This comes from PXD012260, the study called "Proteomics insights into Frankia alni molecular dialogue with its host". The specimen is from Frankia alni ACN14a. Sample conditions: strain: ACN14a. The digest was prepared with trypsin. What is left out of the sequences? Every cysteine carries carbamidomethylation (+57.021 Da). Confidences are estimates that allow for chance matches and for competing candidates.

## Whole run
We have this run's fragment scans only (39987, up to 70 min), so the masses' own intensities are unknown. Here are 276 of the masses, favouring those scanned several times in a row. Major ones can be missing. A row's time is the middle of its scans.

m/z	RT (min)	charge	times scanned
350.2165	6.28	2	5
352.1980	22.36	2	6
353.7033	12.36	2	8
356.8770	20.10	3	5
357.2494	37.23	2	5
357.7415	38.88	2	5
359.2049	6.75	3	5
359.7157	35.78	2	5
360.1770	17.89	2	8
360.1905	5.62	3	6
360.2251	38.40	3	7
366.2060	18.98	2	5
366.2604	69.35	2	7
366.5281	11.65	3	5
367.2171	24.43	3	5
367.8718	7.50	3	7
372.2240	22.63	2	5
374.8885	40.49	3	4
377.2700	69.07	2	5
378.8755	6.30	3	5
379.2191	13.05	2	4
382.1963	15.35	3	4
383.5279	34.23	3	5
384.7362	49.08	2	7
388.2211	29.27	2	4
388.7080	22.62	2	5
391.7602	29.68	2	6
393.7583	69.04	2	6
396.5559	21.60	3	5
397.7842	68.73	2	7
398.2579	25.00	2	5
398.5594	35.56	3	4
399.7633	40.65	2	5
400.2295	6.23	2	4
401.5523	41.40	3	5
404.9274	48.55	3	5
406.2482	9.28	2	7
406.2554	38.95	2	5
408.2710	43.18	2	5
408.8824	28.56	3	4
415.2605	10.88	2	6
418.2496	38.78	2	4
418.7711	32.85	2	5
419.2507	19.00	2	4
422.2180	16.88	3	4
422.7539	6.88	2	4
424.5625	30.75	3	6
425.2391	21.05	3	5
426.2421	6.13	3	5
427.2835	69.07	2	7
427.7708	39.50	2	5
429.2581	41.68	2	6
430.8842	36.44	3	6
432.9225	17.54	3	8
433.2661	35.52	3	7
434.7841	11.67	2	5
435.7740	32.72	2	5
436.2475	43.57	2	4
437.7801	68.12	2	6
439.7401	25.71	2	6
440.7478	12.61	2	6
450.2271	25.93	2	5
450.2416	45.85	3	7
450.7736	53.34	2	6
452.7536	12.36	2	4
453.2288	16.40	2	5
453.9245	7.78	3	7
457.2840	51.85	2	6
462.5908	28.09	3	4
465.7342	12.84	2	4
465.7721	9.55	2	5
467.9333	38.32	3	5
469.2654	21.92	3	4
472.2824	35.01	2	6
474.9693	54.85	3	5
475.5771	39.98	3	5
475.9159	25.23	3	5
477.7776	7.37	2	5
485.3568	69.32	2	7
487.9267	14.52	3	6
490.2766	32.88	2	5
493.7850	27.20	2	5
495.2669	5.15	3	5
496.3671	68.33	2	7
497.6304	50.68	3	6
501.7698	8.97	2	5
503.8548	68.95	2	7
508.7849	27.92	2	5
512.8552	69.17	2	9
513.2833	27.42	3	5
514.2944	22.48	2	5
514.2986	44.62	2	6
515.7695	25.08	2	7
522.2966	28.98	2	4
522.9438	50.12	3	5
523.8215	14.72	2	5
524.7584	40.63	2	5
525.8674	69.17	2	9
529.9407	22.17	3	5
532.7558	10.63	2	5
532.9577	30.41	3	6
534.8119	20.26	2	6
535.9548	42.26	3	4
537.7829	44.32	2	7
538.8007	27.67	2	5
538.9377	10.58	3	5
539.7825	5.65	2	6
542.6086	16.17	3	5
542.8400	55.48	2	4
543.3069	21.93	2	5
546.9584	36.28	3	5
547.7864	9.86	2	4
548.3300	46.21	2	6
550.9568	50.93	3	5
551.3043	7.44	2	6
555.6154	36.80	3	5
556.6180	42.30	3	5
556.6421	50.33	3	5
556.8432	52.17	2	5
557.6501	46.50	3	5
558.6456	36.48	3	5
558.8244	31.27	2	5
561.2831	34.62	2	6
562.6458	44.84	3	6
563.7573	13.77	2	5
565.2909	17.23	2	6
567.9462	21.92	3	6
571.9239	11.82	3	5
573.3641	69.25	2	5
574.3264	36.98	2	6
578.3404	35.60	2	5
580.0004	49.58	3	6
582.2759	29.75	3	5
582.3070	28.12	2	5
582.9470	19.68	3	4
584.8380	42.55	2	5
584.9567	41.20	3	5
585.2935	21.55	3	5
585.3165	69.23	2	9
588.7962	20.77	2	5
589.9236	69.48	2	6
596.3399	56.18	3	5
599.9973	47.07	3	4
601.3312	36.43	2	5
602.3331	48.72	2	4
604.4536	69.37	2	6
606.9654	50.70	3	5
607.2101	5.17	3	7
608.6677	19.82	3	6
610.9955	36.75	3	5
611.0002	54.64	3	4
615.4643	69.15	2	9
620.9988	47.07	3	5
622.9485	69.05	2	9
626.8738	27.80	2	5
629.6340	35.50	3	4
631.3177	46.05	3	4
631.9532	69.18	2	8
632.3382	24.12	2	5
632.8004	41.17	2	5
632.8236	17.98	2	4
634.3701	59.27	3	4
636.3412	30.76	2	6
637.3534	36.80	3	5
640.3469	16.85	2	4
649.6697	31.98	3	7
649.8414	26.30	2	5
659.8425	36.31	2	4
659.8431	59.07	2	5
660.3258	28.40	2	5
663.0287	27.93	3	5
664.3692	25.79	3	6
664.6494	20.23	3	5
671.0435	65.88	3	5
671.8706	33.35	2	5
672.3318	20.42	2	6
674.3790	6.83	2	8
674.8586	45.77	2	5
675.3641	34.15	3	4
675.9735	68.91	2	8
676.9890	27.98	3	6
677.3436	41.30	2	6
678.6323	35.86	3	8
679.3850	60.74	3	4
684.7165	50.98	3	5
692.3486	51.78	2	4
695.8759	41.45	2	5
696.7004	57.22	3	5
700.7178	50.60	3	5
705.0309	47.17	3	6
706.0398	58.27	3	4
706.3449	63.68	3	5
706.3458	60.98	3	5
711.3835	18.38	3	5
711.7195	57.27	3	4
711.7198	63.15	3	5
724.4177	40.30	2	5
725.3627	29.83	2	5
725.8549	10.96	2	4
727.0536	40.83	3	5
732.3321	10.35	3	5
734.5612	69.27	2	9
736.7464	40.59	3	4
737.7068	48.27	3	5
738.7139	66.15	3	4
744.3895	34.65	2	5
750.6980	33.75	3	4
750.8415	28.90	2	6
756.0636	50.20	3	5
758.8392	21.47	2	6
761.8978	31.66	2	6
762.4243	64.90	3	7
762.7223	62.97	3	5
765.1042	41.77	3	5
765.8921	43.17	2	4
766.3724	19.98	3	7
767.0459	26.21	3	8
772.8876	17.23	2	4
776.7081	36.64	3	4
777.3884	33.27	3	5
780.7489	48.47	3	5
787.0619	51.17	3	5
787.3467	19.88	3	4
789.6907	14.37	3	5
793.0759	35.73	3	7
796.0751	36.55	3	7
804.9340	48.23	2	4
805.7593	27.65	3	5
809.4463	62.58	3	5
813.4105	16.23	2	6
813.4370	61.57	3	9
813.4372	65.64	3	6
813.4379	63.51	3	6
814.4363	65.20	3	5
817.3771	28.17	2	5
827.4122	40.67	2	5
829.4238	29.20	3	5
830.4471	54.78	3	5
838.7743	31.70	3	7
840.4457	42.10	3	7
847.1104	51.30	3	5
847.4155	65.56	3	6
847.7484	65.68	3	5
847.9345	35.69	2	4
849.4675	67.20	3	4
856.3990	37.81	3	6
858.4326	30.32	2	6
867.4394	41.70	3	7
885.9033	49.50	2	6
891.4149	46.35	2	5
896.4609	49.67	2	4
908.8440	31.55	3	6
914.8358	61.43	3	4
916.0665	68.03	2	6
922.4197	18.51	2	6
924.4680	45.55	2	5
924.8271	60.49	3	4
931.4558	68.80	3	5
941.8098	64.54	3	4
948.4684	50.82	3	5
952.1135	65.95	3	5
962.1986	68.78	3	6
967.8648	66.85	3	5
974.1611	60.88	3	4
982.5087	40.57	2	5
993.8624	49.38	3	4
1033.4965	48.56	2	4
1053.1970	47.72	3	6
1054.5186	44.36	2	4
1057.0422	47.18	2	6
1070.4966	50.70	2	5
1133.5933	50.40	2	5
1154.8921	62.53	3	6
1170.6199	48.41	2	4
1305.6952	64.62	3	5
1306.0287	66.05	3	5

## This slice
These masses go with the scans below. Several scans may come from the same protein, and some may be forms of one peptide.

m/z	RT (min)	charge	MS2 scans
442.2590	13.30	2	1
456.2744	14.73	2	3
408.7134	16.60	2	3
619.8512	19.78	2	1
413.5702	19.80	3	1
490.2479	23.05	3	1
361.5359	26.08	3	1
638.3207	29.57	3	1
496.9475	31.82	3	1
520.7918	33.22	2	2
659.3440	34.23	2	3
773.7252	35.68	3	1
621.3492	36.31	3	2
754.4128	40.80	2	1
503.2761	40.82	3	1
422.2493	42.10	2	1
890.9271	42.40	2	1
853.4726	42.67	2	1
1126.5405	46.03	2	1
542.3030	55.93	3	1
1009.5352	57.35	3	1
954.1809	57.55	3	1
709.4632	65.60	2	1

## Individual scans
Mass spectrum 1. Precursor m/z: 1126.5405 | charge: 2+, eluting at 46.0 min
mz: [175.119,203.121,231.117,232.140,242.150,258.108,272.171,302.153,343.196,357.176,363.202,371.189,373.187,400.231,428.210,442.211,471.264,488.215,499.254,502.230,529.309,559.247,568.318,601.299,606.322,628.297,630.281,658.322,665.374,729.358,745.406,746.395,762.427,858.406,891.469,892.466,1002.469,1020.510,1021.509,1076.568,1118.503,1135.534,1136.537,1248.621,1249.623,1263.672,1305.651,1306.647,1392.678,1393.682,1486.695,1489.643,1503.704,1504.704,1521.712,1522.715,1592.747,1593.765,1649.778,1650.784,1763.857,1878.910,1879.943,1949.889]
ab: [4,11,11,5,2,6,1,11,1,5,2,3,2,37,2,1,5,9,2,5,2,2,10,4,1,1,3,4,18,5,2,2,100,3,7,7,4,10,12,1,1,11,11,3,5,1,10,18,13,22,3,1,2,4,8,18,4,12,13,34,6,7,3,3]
Assigned peaks: y(1) 175.12 | a(2) 203.12 | b(2) 231.12 | y(2) 232.14 | int(VAA) 242.15 | int(AAD) 258.11 | b(3) 302.15 | int(VAAD) 357.18 | int(PPPA) 363.20 | int(AADL) 371.19 | b(4) 373.19 | y(4) 400.23 | y(5) 471.26 | b(5) 488.22 | y(6) 568.32 | b(6) 601.30 | b(7) 658.32 | y(7) 665.37 | b(8) 729.36 | y(8)-NH3 745.41 | y(8) 762.43 | b(9) 858.41 | y(9) 891.47 | y(9) isotope 892.47 | b(11) 1002.47 | y(10) 1020.51 | y(10) isotope 1021.51 | y(11)-NH3 1118.50 | y(11) 1135.53 | y(11) isotope 1136.54 | y(12) 1248.62 | y(12) isotope 1249.62 | y(13) 1305.65 | y(13) isotope 1306.65 | y(14) 1392.68 | y(14) isotope 1393.68 | y(15)-H2O 1503.70 | y(15)-NH3 1504.70 | y(15) 1521.71 | y(15) isotope 1522.72 | y(16) 1592.75 | y(17) 1649.78 | y(17) isotope 1650.78
Sequences that fit:
- MVAADLGAESGLDEEPPPAPAGR as its M+2 isotope [very strong]
Source protein: Futalosine hydrolase (mqnB, Q0RB31)

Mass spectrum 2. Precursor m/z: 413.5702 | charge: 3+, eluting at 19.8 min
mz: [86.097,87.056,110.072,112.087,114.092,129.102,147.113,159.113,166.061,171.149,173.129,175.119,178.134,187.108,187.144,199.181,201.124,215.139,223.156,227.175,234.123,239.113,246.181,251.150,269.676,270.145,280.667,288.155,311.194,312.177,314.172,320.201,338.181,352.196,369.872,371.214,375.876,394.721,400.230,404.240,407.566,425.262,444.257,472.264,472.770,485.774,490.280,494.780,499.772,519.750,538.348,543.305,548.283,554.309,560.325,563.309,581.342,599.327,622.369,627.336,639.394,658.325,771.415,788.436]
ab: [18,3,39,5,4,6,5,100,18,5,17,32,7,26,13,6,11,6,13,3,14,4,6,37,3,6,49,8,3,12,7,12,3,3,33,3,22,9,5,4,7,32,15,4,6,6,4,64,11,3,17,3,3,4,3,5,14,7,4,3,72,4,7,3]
Assigned peaks: imm. L/I 86.10 | imm. H 110.07 | imm. R-NH3 112.09 | y(1) 175.12 | a(2) 223.16 | b(2) 251.15 | y(5)^2 280.67 | y(6)^2 338.18 | b(3) 352.20 | y(3)-NH3 371.21 | y(10)^3 375.88 | y(7)^2 394.72 | prec-H2O^3 407.57 | y(8)^2 444.26 | y(4)-NH3 472.26 | y(9)-H2O^2 485.77 | y(9)^2 494.78 | y(5)-NH3 543.31 | y(10)-H2O^2 554.31 | y(5) 560.33 | y(10)^2 563.31 | y(6)-NH3 658.33 | y(7)-NH3 771.42 | y(7) 788.44
Sequences that fit:
- LHTVLDATGRR [very strong]
Source protein: Futalosine hydrolase (mqnB, Q0RB31)

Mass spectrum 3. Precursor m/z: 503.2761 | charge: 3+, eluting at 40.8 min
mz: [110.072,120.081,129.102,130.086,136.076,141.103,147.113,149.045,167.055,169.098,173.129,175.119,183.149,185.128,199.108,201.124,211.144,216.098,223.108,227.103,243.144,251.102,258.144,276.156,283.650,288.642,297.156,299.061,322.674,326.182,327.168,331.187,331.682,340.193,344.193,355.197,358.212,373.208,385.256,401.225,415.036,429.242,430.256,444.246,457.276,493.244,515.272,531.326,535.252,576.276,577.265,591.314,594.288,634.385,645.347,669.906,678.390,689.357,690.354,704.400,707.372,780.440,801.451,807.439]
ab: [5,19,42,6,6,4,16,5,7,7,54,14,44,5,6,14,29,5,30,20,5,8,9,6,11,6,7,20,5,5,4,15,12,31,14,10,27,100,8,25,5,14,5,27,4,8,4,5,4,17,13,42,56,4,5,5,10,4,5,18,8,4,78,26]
Assigned peaks: imm. F 120.08 | y(1)-H2O 129.10 | y(1)-NH3 130.09 | imm. Y 136.08 | int(AP-CO) 141.10 | y(1) 147.11 | int(AP) 169.10 | int(IP-CO) 183.15 | int(PE-CO) 199.11 | int(IP) 211.14 | int(NT) 216.10 | a(2) 223.11 | int(PE) 227.10 | int(KN) 243.14 | b(2) 251.10 | y(2)-H2O 258.14 | y(2) 276.16 | b(5)-H2O^2 288.64 | y(6)-NH3^2 344.19 | y(3)-H2O 355.20 | int(PLF) 358.21 | y(3) 373.21 | y(7)^2 401.23 | y(4) 444.25 | int(KNTI) 457.28 | b(4) 493.24 | b(5)-H2O 576.28 | b(5)-NH3 577.27 | y(5) 591.31 | b(5) 594.29 | b(6)-H2O 689.36 | y(6) 704.40 | b(6) 707.37 | y(7) 801.45
Sequences that fit:
- SYKNTIPLFAPEK [very strong]
Source protein: Tryptophan--tRNA ligase (trpS, Q0RCC0)

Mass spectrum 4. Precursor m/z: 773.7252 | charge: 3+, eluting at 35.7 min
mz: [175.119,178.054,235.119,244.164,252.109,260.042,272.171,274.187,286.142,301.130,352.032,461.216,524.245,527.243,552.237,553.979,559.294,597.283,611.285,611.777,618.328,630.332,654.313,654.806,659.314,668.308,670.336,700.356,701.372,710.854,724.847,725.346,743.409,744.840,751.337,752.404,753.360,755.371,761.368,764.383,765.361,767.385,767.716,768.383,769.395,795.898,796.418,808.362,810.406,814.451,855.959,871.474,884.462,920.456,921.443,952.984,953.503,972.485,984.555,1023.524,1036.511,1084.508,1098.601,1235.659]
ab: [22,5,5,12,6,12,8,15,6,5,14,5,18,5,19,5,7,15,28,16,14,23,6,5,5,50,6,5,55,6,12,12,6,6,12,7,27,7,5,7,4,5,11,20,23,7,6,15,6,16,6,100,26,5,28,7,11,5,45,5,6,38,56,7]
Assigned peaks: y(1) 175.12 | int(HN) 252.11 | b(3) 286.14 | int(YH) 301.13 | a(5) 524.25 | b(5) 552.24 | y(4) 559.29 | b(12)^2 611.29 | y(11)^2 618.33 | y(5) 630.33 | b(13)^2 668.31 | y(6) 701.37 | b(14)^2 724.85 | b(14)^2 isotope 725.35 | b(15)-NH3^2 744.84 | b(8) 751.34 | b(15)^2 753.36 | prec-H2O^3 767.72 | b(9) 808.36 | y(7) 814.45 | y(16)^2 855.96 | y(8) 871.47 | y(17)^2 884.46 | b(10) 921.44 | y(18)^2 952.98 | y(9) 984.56 | b(11) 1084.51 | y(10) 1098.60 | y(11) 1235.66
Sequences that fit:
- IGDEHGAAGIYHNLGIAAQQQR [very strong]
Source protein: Uncharacterized protein (FRAAL5636, Q0RE43)

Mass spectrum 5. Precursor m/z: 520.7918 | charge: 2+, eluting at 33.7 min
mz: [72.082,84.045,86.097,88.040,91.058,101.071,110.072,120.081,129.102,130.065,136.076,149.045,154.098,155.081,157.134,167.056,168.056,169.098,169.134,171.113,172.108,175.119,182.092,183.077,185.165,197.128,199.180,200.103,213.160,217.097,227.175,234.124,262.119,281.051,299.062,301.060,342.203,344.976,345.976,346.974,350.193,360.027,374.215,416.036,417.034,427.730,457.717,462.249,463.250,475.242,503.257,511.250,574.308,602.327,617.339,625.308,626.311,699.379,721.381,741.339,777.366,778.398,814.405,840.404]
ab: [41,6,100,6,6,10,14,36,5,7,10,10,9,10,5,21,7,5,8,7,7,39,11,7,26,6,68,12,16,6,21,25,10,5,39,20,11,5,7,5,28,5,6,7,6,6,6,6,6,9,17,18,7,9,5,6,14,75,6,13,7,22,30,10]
Assigned peaks: imm. V 72.08 | imm. E-H2O 84.05 | imm. L/I 86.10 | imm. D 88.04 | imm. Q 101.07 | int(PV-CO) 169.13 | int(QA-CO) 172.11 | y(1) 175.12 | int(PV) 197.13 | a(2) 199.18 | int(QA) 200.10 | b(2) 227.18 | b(3) 342.20 | y(6)^2 350.19 | y(3) 374.22 | y(4) 503.26 | y(5) 602.33 | y(6) 699.38 | b(7)-NH3 778.40 | y(7) 814.41
Sequences that fit:
- LLDPVEQAR [very strong]
Source protein: Uncharacterized protein (FRAAL5636, Q0RE43)

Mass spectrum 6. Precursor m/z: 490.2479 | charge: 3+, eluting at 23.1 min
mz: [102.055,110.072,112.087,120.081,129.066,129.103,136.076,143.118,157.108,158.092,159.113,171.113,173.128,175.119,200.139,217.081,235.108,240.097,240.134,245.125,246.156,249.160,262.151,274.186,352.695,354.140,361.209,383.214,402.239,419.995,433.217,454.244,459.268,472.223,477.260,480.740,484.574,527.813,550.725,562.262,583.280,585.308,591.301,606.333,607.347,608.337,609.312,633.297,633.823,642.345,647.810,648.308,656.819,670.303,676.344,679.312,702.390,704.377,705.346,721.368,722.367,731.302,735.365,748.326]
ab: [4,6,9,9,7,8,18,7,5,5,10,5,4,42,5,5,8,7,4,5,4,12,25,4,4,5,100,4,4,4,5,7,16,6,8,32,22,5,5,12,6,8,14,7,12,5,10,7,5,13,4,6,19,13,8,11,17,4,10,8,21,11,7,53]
Assigned peaks: imm. E 102.06 | imm. R-NH3 112.09 | imm. F 120.08 | imm. Y 136.08 | y(1)-H2O 157.11 | y(1)-NH3 158.09 | y(1) 175.12 | y(5)-NH3^2 352.70 | y(5)^2 361.21 | b(3) 433.22 | y(7)^2 454.24 | y(3)-NH3 477.26 | prec-NH3^3 484.57 | b(4) 562.26 | y(9)^2 583.28 | y(4)-NH3 591.30 | y(4) 608.34 | b(5) 633.30 | b(10)^2 647.81 | y(10)-NH3^2 648.31 | y(10)^2 656.82 | y(5)-NH3 704.38 | b(6)-NH3 731.30 | b(6) 748.33
Sequences that fit:
- RFEEADLNYRR [very strong]
Source protein: Uncharacterized protein (FRAAL5636, Q0RE43)

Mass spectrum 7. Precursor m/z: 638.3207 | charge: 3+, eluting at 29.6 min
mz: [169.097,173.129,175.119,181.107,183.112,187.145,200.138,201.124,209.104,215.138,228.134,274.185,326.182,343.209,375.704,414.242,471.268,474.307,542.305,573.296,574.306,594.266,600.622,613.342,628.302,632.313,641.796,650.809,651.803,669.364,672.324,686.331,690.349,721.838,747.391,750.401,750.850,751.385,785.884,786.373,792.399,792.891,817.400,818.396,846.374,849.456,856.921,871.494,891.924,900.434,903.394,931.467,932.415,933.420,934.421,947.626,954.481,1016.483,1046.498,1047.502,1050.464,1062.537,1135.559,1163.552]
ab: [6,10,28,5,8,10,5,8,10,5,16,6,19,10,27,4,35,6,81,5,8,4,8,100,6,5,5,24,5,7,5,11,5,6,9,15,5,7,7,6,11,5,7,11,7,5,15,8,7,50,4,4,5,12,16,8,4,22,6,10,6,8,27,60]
Assigned peaks: int(AP) 169.10 | a(2) 173.13 | y(1) 175.12 | int(HA-CO) 181.11 | b(2)-H2O 183.11 | int(NL-CO) 200.14 | b(2) 201.12 | int(HA) 209.10 | int(NL) 228.13 | y(3)-NH3 326.18 | y(3) 343.21 | y(8)^2 375.70 | y(4) 414.24 | y(5) 471.27 | y(6) 542.31 | y(17)^3 600.62 | y(7) 613.34 | prec-H2O^3 632.31 | b(11)^2 650.81 | y(13)^2 669.36 | b(12)^2 686.33 | y(8) 750.40 | y(15)^2 792.40 | b(7) 846.37 | y(16)^2 856.92 | y(17)-NH3^2 891.92 | y(17)^2 900.43 | b(9) 1016.48 | a(10) 1135.56 | b(10) 1163.55
Sequences that fit:
- ISEMDRNLGFHAAGAPAR [very strong]
Source protein: Futalosine hydrolase (mqnB, Q0RB31)

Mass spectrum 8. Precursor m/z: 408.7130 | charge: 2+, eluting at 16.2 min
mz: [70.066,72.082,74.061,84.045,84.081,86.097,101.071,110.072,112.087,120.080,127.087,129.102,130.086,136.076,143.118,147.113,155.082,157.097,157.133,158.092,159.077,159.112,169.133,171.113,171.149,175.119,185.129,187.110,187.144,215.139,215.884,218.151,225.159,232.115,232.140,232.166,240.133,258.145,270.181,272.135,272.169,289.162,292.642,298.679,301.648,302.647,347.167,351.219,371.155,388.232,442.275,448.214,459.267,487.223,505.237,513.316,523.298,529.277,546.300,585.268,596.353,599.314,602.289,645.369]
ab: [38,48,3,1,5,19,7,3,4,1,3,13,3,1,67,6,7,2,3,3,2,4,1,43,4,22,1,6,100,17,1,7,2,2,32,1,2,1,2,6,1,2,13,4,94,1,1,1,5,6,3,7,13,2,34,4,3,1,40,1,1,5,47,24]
Assigned peaks: imm. P 70.07 | a(1) 74.06 | imm. L/I 86.10 | imm. R-NH3 112.09 | int(PG-CO) 127.09 | int(PG) 155.08 | y(1)-NH3 158.09 | int(GT) 159.08 | y(1) 175.12 | a(2) 187.14 | b(2) 215.14 | y(2) 232.14 | y(6)-H2O^2 292.64 | y(6)^2 301.65 | y(3) 347.17 | int(PGTD) 371.16 | y(4) 448.21 | y(5)-H2O 487.22 | y(5) 505.24 | y(6)-NH3 585.27 | y(6) 602.29
Sequences that fit:
- TLPGTDGR [very strong]
Source protein: Tryptophan--tRNA ligase (trpS, Q0RCC0)
Probable co-eluting peptide: AVVSAVNR, charge 2, m/z 408.24; its peaks: b(2) 171.11 | b(3) 270.18 | y(2) 289.16 | y(3) 388.23 | y(4) 459.27 | y(5) 546.30 | y(6) 645.37

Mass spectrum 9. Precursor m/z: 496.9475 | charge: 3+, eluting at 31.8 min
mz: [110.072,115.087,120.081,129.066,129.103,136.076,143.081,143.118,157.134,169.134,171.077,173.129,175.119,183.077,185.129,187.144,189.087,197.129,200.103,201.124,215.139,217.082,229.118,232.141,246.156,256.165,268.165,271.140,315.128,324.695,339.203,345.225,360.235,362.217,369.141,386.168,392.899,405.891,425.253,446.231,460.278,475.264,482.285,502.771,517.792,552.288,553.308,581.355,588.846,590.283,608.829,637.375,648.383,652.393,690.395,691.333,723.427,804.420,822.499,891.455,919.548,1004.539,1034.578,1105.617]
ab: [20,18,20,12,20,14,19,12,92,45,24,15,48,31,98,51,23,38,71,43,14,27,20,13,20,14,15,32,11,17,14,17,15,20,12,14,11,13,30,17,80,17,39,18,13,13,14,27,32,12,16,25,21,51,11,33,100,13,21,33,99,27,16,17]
Assigned peaks: imm. H 110.07 | int(AA-CO) 115.09 | int(AA) 143.08 | a(2) 157.13 | int(PV-CO) 169.13 | y(1) 175.12 | b(2) 185.13 | int(PV) 197.13 | int(AQ) 200.10 | y(2) 246.16 | b(3) 256.17 | int(PVA) 268.17 | int(AAQ) 271.14 | int(QAD) 315.13 | int(PVAA) 339.20 | y(3) 345.23 | y(7)^2 362.22 | int(AQAD) 386.17 | y(9)^2 460.28 | y(4) 482.29 | y(10)^2 517.79 | y(11)^2 553.31 | y(5) 581.36 | y(12)-NH3^2 608.83 | y(6) 652.39 | y(7) 723.43 | y(8) 822.50 | b(10)-NH3 891.46 | y(9) 919.55 | y(10) 1034.58 | y(11) 1105.62
Sequences that fit:
- LAAQADPVAAVHVAR [very strong]
Source protein: Uncharacterized protein (FRAAL5636, Q0RE43)
Probable co-eluting peptide: TDNGVLSLTDDKGR, charge 3, m/z 497.59; its peaks: b(2) 217.08 | y(2) 232.14 | y(3) 360.24 | y(4) 475.26 | y(6) 691.33 | y(7) 804.42 | y(9) 1004.54

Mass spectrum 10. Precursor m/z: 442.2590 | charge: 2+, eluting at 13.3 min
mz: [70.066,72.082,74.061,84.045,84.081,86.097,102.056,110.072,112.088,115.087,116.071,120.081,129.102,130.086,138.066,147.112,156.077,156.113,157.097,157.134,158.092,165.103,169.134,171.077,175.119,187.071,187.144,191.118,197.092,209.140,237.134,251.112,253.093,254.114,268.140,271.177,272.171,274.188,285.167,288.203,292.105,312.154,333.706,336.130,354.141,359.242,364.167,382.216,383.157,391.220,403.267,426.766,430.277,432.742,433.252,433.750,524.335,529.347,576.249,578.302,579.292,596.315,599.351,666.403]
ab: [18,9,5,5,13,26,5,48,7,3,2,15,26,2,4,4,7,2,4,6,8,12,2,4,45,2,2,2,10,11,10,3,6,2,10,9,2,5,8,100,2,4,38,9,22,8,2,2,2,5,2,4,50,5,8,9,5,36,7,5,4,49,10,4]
Assigned peaks: imm. P 70.07 | imm. V 72.08 | imm. Q-NH3 84.05 | imm. L/I 86.10 | imm. R-NH3 112.09 | y(1)-NH3 158.09 | y(1) 175.12 | b(2)-NH3 268.14 | y(2)-NH3 271.18 | b(2) 285.17 | y(2) 288.20 | int(PVD) 312.15 | b(3) 382.22 | prec-H2O^2 433.25 | prec-NH3^2 433.75 | b(5)-H2O 578.30 | b(5)-NH3 579.29 | b(5) 596.32 | y(5) 599.35
Sequences that fit:
- QRPVDLR [strong]
Source protein: Uncharacterized protein (FRAAL5636, Q0RE43)
Probable co-eluting peptide: TDHVAALR, charge 2, m/z 441.74; its peaks: b(3) 354.14 | y(3) 359.24 | y(4) 430.28 | y(5) 529.35 | y(6) 666.40

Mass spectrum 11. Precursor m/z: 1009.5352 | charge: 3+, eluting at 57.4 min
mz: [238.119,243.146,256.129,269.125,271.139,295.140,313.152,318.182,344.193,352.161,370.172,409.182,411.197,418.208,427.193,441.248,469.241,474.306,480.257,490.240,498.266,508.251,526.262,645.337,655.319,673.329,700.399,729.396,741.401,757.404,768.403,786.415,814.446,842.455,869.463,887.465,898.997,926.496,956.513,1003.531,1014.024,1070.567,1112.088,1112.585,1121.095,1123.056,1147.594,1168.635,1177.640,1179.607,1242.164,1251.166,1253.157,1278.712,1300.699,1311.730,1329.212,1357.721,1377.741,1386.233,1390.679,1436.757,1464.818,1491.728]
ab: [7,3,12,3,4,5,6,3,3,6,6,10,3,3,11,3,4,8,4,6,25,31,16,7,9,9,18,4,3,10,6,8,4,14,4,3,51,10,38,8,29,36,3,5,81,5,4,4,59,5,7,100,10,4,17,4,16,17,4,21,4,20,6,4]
Assigned peaks: b(3)-H2O 238.12 | b(3) 256.13 | int(GGGV) 271.14 | b(4)-H2O 295.14 | b(4) 313.15 | y(3)-NH3 344.19 | b(5)-H2O 352.16 | b(5) 370.17 | b(6)-H2O 409.18 | b(6) 427.19 | int(PTGGGV) 469.24 | y(4) 474.31 | int(RPEP) 480.26 | a(7) 498.27 | b(7)-H2O 508.25 | b(7) 526.26 | a(8) 645.34 | b(8)-H2O 655.32 | b(8) 673.33 | y(6) 700.40 | y(14)^2 757.40 | b(9)-H2O 768.40 | b(9) 786.42 | y(16)^2 842.46 | b(10) 887.47 | y(17)^2 899.00 | y(8) 926.50 | y(18)^2 956.51 | prec-H2O^3 1003.53 | y(19)^2 1014.02 | y(20)^2 1070.57 | y(21)-H2O^2 1112.09 | y(21)-NH3^2 1112.59 | y(21)^2 1121.10 | y(22)-H2O^2 1168.64 | y(22)^2 1177.64 | y(23)-H2O^2 1242.16 | y(23)^2 1251.17 | y(24)^2 1300.70 | y(25)^2 1329.21 | y(26)^2 1357.72 | y(27)^2 1386.23 | y(28)^2 1436.76
Sequences that fit:
- GPTGGGVFLTLDDLGLGSSTVRPEPELVSR [very strong]
Source protein: Futalosine hydrolase (mqnB, Q0RB31)

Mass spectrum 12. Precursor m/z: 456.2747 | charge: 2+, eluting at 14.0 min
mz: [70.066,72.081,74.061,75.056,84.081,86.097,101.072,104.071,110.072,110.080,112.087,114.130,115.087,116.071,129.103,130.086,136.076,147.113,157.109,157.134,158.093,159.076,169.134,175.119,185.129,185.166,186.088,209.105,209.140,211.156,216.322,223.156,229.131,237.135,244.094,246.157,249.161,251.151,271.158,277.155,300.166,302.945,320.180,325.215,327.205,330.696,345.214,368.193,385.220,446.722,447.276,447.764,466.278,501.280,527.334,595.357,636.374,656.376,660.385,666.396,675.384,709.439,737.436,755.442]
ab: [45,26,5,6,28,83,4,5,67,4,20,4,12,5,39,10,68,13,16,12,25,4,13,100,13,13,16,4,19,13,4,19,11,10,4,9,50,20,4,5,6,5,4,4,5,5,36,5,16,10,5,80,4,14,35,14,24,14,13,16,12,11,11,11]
Assigned peaks: imm. P 70.07 | imm. V 72.08 | imm. L/I 86.10 | imm. R-NH3 112.09 | y(1)-H2O 157.11 | int(LA-CO) 157.13 | y(1)-NH3 158.09 | y(1) 175.12 | int(LA) 185.13 | y(2)-NH3 229.13 | y(2) 246.16 | y(3)-NH3 300.17 | y(6)-NH3^2 320.18 | b(3)-NH3 368.19 | b(3) 385.22 | prec-H2O^2 447.28 | prec-NH3^2 447.76 | y(5) 527.33 | b(5) 595.36 | y(6) 656.38 | b(6) 666.40 | a(7) 709.44 | b(7) 737.44 | y(7) 755.44
Sequences that fit:
- RVEPLAAR [very strong]
Source protein: Uncharacterized protein (FRAAL5636, Q0RE43)

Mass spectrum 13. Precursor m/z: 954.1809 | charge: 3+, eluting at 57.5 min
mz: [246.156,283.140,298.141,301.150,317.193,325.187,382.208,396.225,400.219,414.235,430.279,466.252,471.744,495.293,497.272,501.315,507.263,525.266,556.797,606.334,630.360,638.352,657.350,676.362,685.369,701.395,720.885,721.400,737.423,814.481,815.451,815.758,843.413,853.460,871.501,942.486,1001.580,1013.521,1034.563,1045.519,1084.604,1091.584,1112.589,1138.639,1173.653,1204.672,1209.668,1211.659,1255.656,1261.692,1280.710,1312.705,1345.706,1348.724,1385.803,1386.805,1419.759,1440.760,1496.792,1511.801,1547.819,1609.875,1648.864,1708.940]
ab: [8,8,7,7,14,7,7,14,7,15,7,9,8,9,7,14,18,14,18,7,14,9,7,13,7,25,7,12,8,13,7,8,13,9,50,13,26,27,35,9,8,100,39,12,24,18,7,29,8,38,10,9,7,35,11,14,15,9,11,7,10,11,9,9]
Assigned peaks: nothing assigned
Sequences that fit: no reliable match

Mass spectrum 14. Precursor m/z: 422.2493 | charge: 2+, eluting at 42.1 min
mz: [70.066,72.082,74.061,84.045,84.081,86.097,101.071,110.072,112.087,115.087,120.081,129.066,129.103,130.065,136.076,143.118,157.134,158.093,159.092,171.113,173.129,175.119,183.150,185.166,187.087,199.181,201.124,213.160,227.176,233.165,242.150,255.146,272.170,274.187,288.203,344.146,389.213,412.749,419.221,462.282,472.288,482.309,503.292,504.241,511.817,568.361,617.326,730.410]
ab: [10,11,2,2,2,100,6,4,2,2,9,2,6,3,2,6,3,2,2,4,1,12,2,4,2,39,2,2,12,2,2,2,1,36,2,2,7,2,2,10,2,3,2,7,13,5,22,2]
Assigned peaks: imm. V 72.08 | imm. L/I 86.10 | imm. R-NH3 112.09 | y(1)-NH3 158.09 | y(1) 175.12 | a(2) 199.18 | b(2) 227.18 | y(2) 274.19 | int(LDD) 344.15 | y(3) 389.21 | y(4) 504.24 | y(5) 617.33 | y(6) 730.41
Sequences that fit:
- LLLDDVR [very strong]
Source protein: Uncharacterized protein (FRAAL5636, Q0RE43)

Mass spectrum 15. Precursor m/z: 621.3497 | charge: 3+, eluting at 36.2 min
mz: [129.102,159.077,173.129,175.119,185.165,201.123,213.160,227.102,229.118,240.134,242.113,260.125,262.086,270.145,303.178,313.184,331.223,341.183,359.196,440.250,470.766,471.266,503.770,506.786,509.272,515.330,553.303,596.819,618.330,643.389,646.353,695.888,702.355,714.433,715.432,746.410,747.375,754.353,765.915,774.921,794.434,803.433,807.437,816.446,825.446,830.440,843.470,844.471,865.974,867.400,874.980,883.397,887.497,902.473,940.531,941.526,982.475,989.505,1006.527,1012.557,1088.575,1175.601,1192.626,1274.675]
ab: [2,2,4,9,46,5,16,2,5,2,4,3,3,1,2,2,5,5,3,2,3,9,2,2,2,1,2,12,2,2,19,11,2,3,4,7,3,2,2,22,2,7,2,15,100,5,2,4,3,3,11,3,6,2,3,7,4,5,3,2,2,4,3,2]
Assigned peaks: int(TG) 159.08 | int(VT-CO) 173.13 | y(1) 175.12 | a(2) 185.17 | int(VT) 201.12 | b(2) 213.16 | int(TGT-H2O) 242.11 | int(TGT) 260.13 | y(2) 331.22 | int(VTGT) 359.20 | y(9)^2 503.77 | y(10)^2 553.30 | y(11)^2 596.82 | y(5) 618.33 | y(12)^2 646.35 | y(13)^2 695.89 | y(6)-NH3 702.36 | y(14)^2 746.41 | y(15)-H2O^2 765.92 | y(15)^2 774.92 | y(16)-H2O^2 816.45 | y(16)^2 825.45 | b(17)^2 844.47 | y(17)-H2O^2 865.97 | y(17)^2 874.98 | y(8)-NH3 902.47 | y(9)-NH3 989.51 | y(9) 1006.53 | y(10)-NH3 1088.58 | y(11)-NH3 1175.60 | y(11) 1192.63 | y(12)-NH3 1274.68
Sequences that fit:
- IVTGTVVSVSTVTGTERR [very strong]
Source protein: Futalosine hydrolase (mqnB, Q0RB31)

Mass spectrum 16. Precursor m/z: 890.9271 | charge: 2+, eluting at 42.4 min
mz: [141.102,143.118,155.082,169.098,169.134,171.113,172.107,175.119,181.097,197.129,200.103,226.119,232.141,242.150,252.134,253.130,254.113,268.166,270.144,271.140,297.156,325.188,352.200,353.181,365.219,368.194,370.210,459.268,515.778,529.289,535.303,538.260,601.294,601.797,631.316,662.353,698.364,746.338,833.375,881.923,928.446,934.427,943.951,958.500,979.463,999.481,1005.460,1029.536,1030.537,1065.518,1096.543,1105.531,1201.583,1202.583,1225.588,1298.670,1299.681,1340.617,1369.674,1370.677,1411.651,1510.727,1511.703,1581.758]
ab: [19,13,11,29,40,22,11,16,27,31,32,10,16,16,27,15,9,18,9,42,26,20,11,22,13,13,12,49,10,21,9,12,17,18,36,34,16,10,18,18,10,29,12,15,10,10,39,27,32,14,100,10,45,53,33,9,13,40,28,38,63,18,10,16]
Assigned peaks: a(2) 172.11 | y(1) 175.12 | b(2) 200.10 | y(2) 232.14 | int(AAV) 242.15 | int(PAT-H2O) 252.13 | b(3)-H2O 253.13 | b(3)-NH3 254.11 | int(PAT) 270.14 | b(3) 271.14 | b(4)-H2O 352.20 | b(4)-NH3 353.18 | b(4) 370.21 | y(5) 535.30 | b(6)-H2O 538.26 | y(6) 698.36 | prec-H2O^2 881.92 | y(8) 928.45 | y(10) 1096.54 | y(11) 1225.59 | y(12) 1340.62 | y(13) 1411.65 | y(14) 1510.73 | y(15) 1581.76
Sequences that fit:
- QAAVADEPATEYGFVGR [very strong]
Source protein: Uncharacterized protein (FRAAL5636, Q0RE43)

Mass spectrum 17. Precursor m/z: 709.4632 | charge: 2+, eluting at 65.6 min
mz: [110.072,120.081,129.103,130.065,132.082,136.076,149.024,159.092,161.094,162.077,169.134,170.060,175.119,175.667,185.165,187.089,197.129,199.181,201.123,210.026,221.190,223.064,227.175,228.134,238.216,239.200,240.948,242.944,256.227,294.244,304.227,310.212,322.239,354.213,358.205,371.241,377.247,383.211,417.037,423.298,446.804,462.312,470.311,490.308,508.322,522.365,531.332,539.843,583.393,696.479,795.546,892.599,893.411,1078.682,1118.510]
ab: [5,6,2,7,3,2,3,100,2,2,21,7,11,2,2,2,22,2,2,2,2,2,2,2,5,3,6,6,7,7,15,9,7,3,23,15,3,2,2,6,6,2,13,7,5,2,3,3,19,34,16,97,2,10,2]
Assigned peaks: nothing assigned
Sequences that fit: unassigned

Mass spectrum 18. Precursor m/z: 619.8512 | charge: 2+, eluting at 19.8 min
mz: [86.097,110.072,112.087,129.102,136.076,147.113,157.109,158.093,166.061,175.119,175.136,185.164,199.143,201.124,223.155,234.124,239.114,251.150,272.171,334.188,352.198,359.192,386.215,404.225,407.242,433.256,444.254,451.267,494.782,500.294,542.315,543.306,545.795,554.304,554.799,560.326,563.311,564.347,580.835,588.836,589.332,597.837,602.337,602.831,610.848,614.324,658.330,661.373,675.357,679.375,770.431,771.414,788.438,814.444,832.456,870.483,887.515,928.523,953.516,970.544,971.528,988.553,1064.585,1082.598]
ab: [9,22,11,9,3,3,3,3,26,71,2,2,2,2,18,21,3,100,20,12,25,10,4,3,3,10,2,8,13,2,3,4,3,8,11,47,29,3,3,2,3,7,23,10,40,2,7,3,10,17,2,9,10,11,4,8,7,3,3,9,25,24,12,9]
Same neutral mass as scan 2, in a different charge state and at about the same time. Shared peaks include that scan's b(2), b(3), y(1), y(5), y(7), y(8)^2, y(9)^2 and y(10)^2.
Assigned peaks: imm. L/I 86.10 | imm. H 110.07 | imm. R-NH3 112.09 | y(1)-H2O 157.11 | y(1)-NH3 158.09 | y(1) 175.12 | int(TV) 201.12 | a(2) 223.16 | int(HT) 239.11 | b(2) 251.15 | b(3)-H2O 334.19 | b(3) 352.20 | int(ATGR) 386.22 | b(4)-H2O 433.26 | y(8)^2 444.25 | b(4) 451.27 | y(9)^2 494.78 | y(5)-H2O 542.32 | y(5)-NH3 543.31 | y(10)-H2O^2 554.30 | y(10)-NH3^2 554.80 | y(5) 560.33 | y(10)^2 563.31 | b(5) 564.35 | prec-H2O^2 610.85 | y(6)-NH3 658.33 | b(6)-H2O 661.37 | y(6) 675.36 | b(6) 679.38 | y(7)-H2O 770.43 | y(7)-NH3 771.41 | y(7) 788.44 | y(8)-NH3 870.48 | y(9)-H2O 970.54 | y(9)-NH3 971.53 | y(9) 988.55 | b(10) 1064.59
Sequences that fit:
- LHTVLDATGRR [very strong]
Source protein: Futalosine hydrolase (mqnB, Q0RB31)

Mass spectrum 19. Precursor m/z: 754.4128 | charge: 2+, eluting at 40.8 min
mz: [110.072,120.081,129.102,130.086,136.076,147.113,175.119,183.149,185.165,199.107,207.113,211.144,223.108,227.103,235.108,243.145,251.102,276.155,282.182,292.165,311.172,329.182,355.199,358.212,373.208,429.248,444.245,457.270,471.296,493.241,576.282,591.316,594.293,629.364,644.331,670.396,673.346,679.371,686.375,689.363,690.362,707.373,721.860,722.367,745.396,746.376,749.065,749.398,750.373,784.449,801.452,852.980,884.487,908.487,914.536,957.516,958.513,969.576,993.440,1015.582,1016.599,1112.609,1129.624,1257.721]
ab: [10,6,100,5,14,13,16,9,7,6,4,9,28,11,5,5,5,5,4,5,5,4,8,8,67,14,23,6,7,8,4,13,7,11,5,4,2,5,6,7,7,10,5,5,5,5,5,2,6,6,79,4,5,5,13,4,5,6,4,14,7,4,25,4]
The same neutral mass as scan 3, in a different charge state and at about the same time. Shared peaks include that scan's b(5), b(6), y(1), y(2), y(3), y(4), y(5) and y(7).
Assigned peaks: imm. F 120.08 | y(1)-H2O 129.10 | y(1)-NH3 130.09 | imm. Y 136.08 | y(1) 147.11 | int(IP-CO) 183.15 | int(PE-CO) 199.11 | int(IP) 211.14 | a(2) 223.11 | int(PE) 227.10 | int(KN) 243.15 | b(2) 251.10 | y(2) 276.16 | int(YK) 292.17 | int(NTI-H2O) 311.17 | int(NTI) 329.18 | y(3)-H2O 355.20 | int(PLF) 358.21 | y(3) 373.21 | int(PLFA) 429.25 | y(4) 444.25 | int(IPLF) 471.30 | b(4) 493.24 | b(5)-H2O 576.28 | y(5) 591.32 | b(5) 594.29 | y(11)^2 629.36 | b(6)-H2O 689.36 | b(6) 707.37 | y(7) 801.45 | y(8) 914.54 | y(9) 1015.58 | y(10)-NH3 1112.61 | y(10) 1129.62 | y(11) 1257.72
Sequences that fit:
- SYKNTIPLFAPEK [very strong]
Source protein: Tryptophan--tRNA ligase (trpS, Q0RCC0)

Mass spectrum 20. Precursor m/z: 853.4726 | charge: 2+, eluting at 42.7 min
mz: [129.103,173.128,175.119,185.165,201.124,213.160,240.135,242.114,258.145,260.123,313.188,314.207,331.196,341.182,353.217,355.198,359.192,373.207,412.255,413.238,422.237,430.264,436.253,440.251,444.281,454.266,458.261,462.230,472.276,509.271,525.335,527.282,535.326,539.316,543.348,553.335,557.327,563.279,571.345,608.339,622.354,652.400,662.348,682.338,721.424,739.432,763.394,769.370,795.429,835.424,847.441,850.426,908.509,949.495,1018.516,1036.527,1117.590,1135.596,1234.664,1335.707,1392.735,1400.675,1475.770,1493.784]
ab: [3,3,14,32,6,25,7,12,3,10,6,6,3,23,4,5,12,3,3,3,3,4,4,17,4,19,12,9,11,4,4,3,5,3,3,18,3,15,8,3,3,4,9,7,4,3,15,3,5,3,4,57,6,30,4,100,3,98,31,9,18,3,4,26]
Relative to scan 15, the neutral mass is about 156.10 Da lighter. Shared peaks include that scan's b(2) and y(1). Moved by the same mass: that scan's y(5) to 462.23 (y(4) here), y(9) to 850.43 (y(8) here), y(11) to 1036.53 (y(10) here).
Assigned peaks: int(VT-CO) 173.13 | y(1) 175.12 | a(2) 185.17 | int(VT) 201.12 | b(2) 213.16 | int(VTG-H2O) 240.14 | int(TGT-H2O) 242.11 | int(VTG) 258.15 | int(TGT) 260.12 | b(3) 314.21 | b(4)-H2O 353.22 | int(VTGT) 359.19 | int(VSVS) 373.21 | a(5) 444.28 | b(5)-H2O 454.27 | y(4) 462.23 | b(5) 472.28 | a(6) 543.35 | b(6)-H2O 553.34 | y(5) 563.28 | b(6) 571.35 | b(7)-H2O 652.40 | y(6) 662.35 | b(8)-H2O 739.43 | y(7) 763.39 | y(8) 850.43 | y(9) 949.50 | y(10)-H2O 1018.52 | y(10) 1036.53 | y(11)-H2O 1117.59 | y(11) 1135.60 | y(12) 1234.66 | y(13) 1335.71 | y(14) 1392.74 | y(15)-H2O 1475.77 | y(15) 1493.78
Sequences that fit:
- IVTGTVVSVSTVTGTER [very strong]
Source protein: Futalosine hydrolase (mqnB, Q0RB31)

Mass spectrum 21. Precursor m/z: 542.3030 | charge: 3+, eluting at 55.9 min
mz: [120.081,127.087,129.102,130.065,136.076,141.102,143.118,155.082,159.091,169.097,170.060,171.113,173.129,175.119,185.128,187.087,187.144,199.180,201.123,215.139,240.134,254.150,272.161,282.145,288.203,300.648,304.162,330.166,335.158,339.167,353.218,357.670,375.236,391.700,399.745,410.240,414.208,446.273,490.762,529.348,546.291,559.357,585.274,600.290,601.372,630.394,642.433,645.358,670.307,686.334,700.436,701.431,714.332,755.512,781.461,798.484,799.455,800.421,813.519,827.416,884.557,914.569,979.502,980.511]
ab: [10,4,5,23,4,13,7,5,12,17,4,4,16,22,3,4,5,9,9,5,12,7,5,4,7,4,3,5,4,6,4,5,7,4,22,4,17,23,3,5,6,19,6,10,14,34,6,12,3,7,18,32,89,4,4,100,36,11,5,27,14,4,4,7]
Assigned peaks: int(PA-CO) 141.10 | imm. W 159.09 | int(PA) 169.10 | int(SL-CO) 173.13 | y(1) 175.12 | int(AL) 185.13 | int(SL) 201.12 | int(PAA) 240.13 | y(2) 288.20 | b(5)^2 300.65 | int(LPAA) 353.22 | b(6)^2 357.67 | y(3) 375.24 | y(8)^2 399.75 | b(4) 414.21 | y(4) 446.27 | y(5) 559.36 | b(5) 600.29 | y(6) 630.39 | a(6) 686.33 | y(7) 701.43 | b(6) 714.33 | y(8)-NH3 781.46 | y(8) 798.48 | b(7) 827.42
Sequences that fit:
- DRAAWNLPAALASLR [very strong]
Source protein: Futalosine hydrolase (mqnB, Q0RB31)
Probable co-eluting peptide: GLTLVALELR, charge 2, m/z 542.84; its peaks: b(2) 171.11 | b(3) 272.16 | y(6) 700.44 | y(7) 813.52 | y(8) 914.57

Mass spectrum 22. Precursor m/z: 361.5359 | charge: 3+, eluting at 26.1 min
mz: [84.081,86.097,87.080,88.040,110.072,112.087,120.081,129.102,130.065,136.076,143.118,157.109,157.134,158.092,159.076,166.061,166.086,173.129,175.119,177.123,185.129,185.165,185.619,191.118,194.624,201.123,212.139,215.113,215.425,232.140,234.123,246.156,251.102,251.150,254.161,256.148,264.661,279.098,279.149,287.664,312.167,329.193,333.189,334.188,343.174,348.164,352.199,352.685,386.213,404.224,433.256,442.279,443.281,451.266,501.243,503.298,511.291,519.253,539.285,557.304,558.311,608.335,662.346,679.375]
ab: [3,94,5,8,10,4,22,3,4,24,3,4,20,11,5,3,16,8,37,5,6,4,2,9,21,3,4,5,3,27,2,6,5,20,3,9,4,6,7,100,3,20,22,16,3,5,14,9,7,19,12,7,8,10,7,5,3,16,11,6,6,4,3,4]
Relative to scan 18, this peptide measures about 156.10 Da lighter. Shared peaks include scan 18's b(2), b(3), b(4), b(6) and y(1). Moved by the same mass: scan 18's y(5) to 404.22 (y(4) here), y(6) to 519.25 (y(5) here).
Assigned peaks: imm. L/I 86.10 | imm. D 88.04 | imm. H 110.07 | imm. R-NH3 112.09 | y(1)-H2O 157.11 | y(1)-NH3 158.09 | int(TG) 159.08 | int(TV-CO) 173.13 | y(1) 175.12 | int(TV) 201.12 | y(2)-NH3 215.11 | y(2) 232.14 | b(2) 251.15 | y(3) 333.19 | b(3)-H2O 334.19 | b(3) 352.20 | y(4)-H2O 386.21 | y(4) 404.22 | b(4)-H2O 433.26 | b(4) 451.27 | y(5)-H2O 501.24 | y(5) 519.25 | b(6) 679.38
Sequences that fit:
- LHTVLDATGR [very strong]
Source protein: Futalosine hydrolase (mqnB, Q0RB31)

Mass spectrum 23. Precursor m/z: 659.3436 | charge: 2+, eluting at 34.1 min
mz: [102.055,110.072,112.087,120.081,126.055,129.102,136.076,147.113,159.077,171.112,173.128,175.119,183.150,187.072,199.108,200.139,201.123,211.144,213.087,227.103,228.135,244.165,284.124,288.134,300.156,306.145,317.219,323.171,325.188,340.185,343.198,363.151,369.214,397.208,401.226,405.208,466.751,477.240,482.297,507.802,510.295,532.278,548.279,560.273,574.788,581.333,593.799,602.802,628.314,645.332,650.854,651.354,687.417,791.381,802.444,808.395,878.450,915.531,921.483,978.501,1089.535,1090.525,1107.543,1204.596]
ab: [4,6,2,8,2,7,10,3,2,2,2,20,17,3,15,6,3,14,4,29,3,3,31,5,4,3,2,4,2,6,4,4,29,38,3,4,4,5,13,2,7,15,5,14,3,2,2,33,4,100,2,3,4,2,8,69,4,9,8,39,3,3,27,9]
Assigned peaks: imm. E 102.06 | imm. R-NH3 112.09 | imm. Y 136.08 | int(SA) 159.08 | int(GI) 171.11 | y(1) 175.12 | a(2) 183.15 | int(EG) 187.07 | int(PE-CO) 199.11 | b(2) 211.14 | int(PE) 227.10 | int(PEG) 284.12 | int(EGI) 300.16 | y(7)^2 323.17 | b(3) 340.19 | a(4) 369.21 | b(4) 397.21 | y(5) 477.24 | a(5) 482.30 | b(5) 510.30 | y(6) 548.28 | int(PEGIY) 560.27 | y(12)-H2O^2 593.80 | y(12)^2 602.80 | y(7) 645.33 | y(8) 808.40 | y(9) 921.48 | y(10) 978.50 | y(11)-H2O 1089.54 | y(11)-NH3 1090.53 | y(11) 1107.54 | y(12) 1204.60
Sequences that fit:
- IPEGIYPAGSSAR [very strong]
Source protein: Tryptophan--tRNA ligase (trpS, Q0RCC0)

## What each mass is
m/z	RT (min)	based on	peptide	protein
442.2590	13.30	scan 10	QRPVDLR	Uncharacterized protein (Q0RE43)
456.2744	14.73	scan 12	RVEPLAAR	Uncharacterized protein (Q0RE43)
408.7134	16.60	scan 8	TLPGTDGR	trpS
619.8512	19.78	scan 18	LHTVLDATGRR	mqnB
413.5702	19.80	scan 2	LHTVLDATGRR	mqnB
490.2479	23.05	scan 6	RFEEADLNYRR	Uncharacterized protein (Q0RE43)
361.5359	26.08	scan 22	LHTVLDATGR	mqnB
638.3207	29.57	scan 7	ISEMDRNLGFHAAGAPAR	mqnB
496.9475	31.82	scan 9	LAAQADPVAAVHVAR	Uncharacterized protein (Q0RE43)
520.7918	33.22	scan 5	LLDPVEQAR	Uncharacterized protein (Q0RE43)
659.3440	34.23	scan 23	IPEGIYPAGSSAR	trpS
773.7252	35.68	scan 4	IGDEHGAAGIYHNLGIAAQQQR	Uncharacterized protein (Q0RE43)
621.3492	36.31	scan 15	IVTGTVVSVSTVTGTERR	mqnB
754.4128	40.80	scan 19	SYKNTIPLFAPEK	trpS
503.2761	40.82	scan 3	SYKNTIPLFAPEK	trpS
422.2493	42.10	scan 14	LLLDDVR	Uncharacterized protein (Q0RE43)
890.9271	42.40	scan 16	QAAVADEPATEYGFVGR	Uncharacterized protein (Q0RE43)
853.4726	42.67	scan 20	IVTGTVVSVSTVTGTER	mqnB
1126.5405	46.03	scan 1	MVAADLGAESGLDEEPPPAPAGR as its M+2 isotope	mqnB
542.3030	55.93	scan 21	DRAAWNLPAALASLR	mqnB
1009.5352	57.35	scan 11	GPTGGGVFLTLDDLGLGSSTVRPEPELVSR	mqnB
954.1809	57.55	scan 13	unlabelled	-
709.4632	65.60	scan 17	unlabelled	-

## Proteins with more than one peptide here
- Scans 1, 2, 7, 11, 15, 18, 20, 21 and 22: 8 peptides of Futalosine hydrolase (mqnB, Q0RB31). These scans cover residues 137-177, 184-242 and 287-301 of its 341 residues.
- Scans 3, 8, 19 and 23: 3 peptides of Tryptophan--tRNA ligase (trpS, Q0RCC0). These scans cover residues 187-207 and 212-224 of its 341 residues.
- Scans 4, 5, 6, 9, 10, 12, 14 and 16: 8 peptides of Uncharacterized protein (FRAAL5636, Q0RE43). These scans cover residues 152-159, 358-372, 402-408, 424-440, 451-457, 513-521, 1003-1024 and 1105-1115 of its 1345 residues.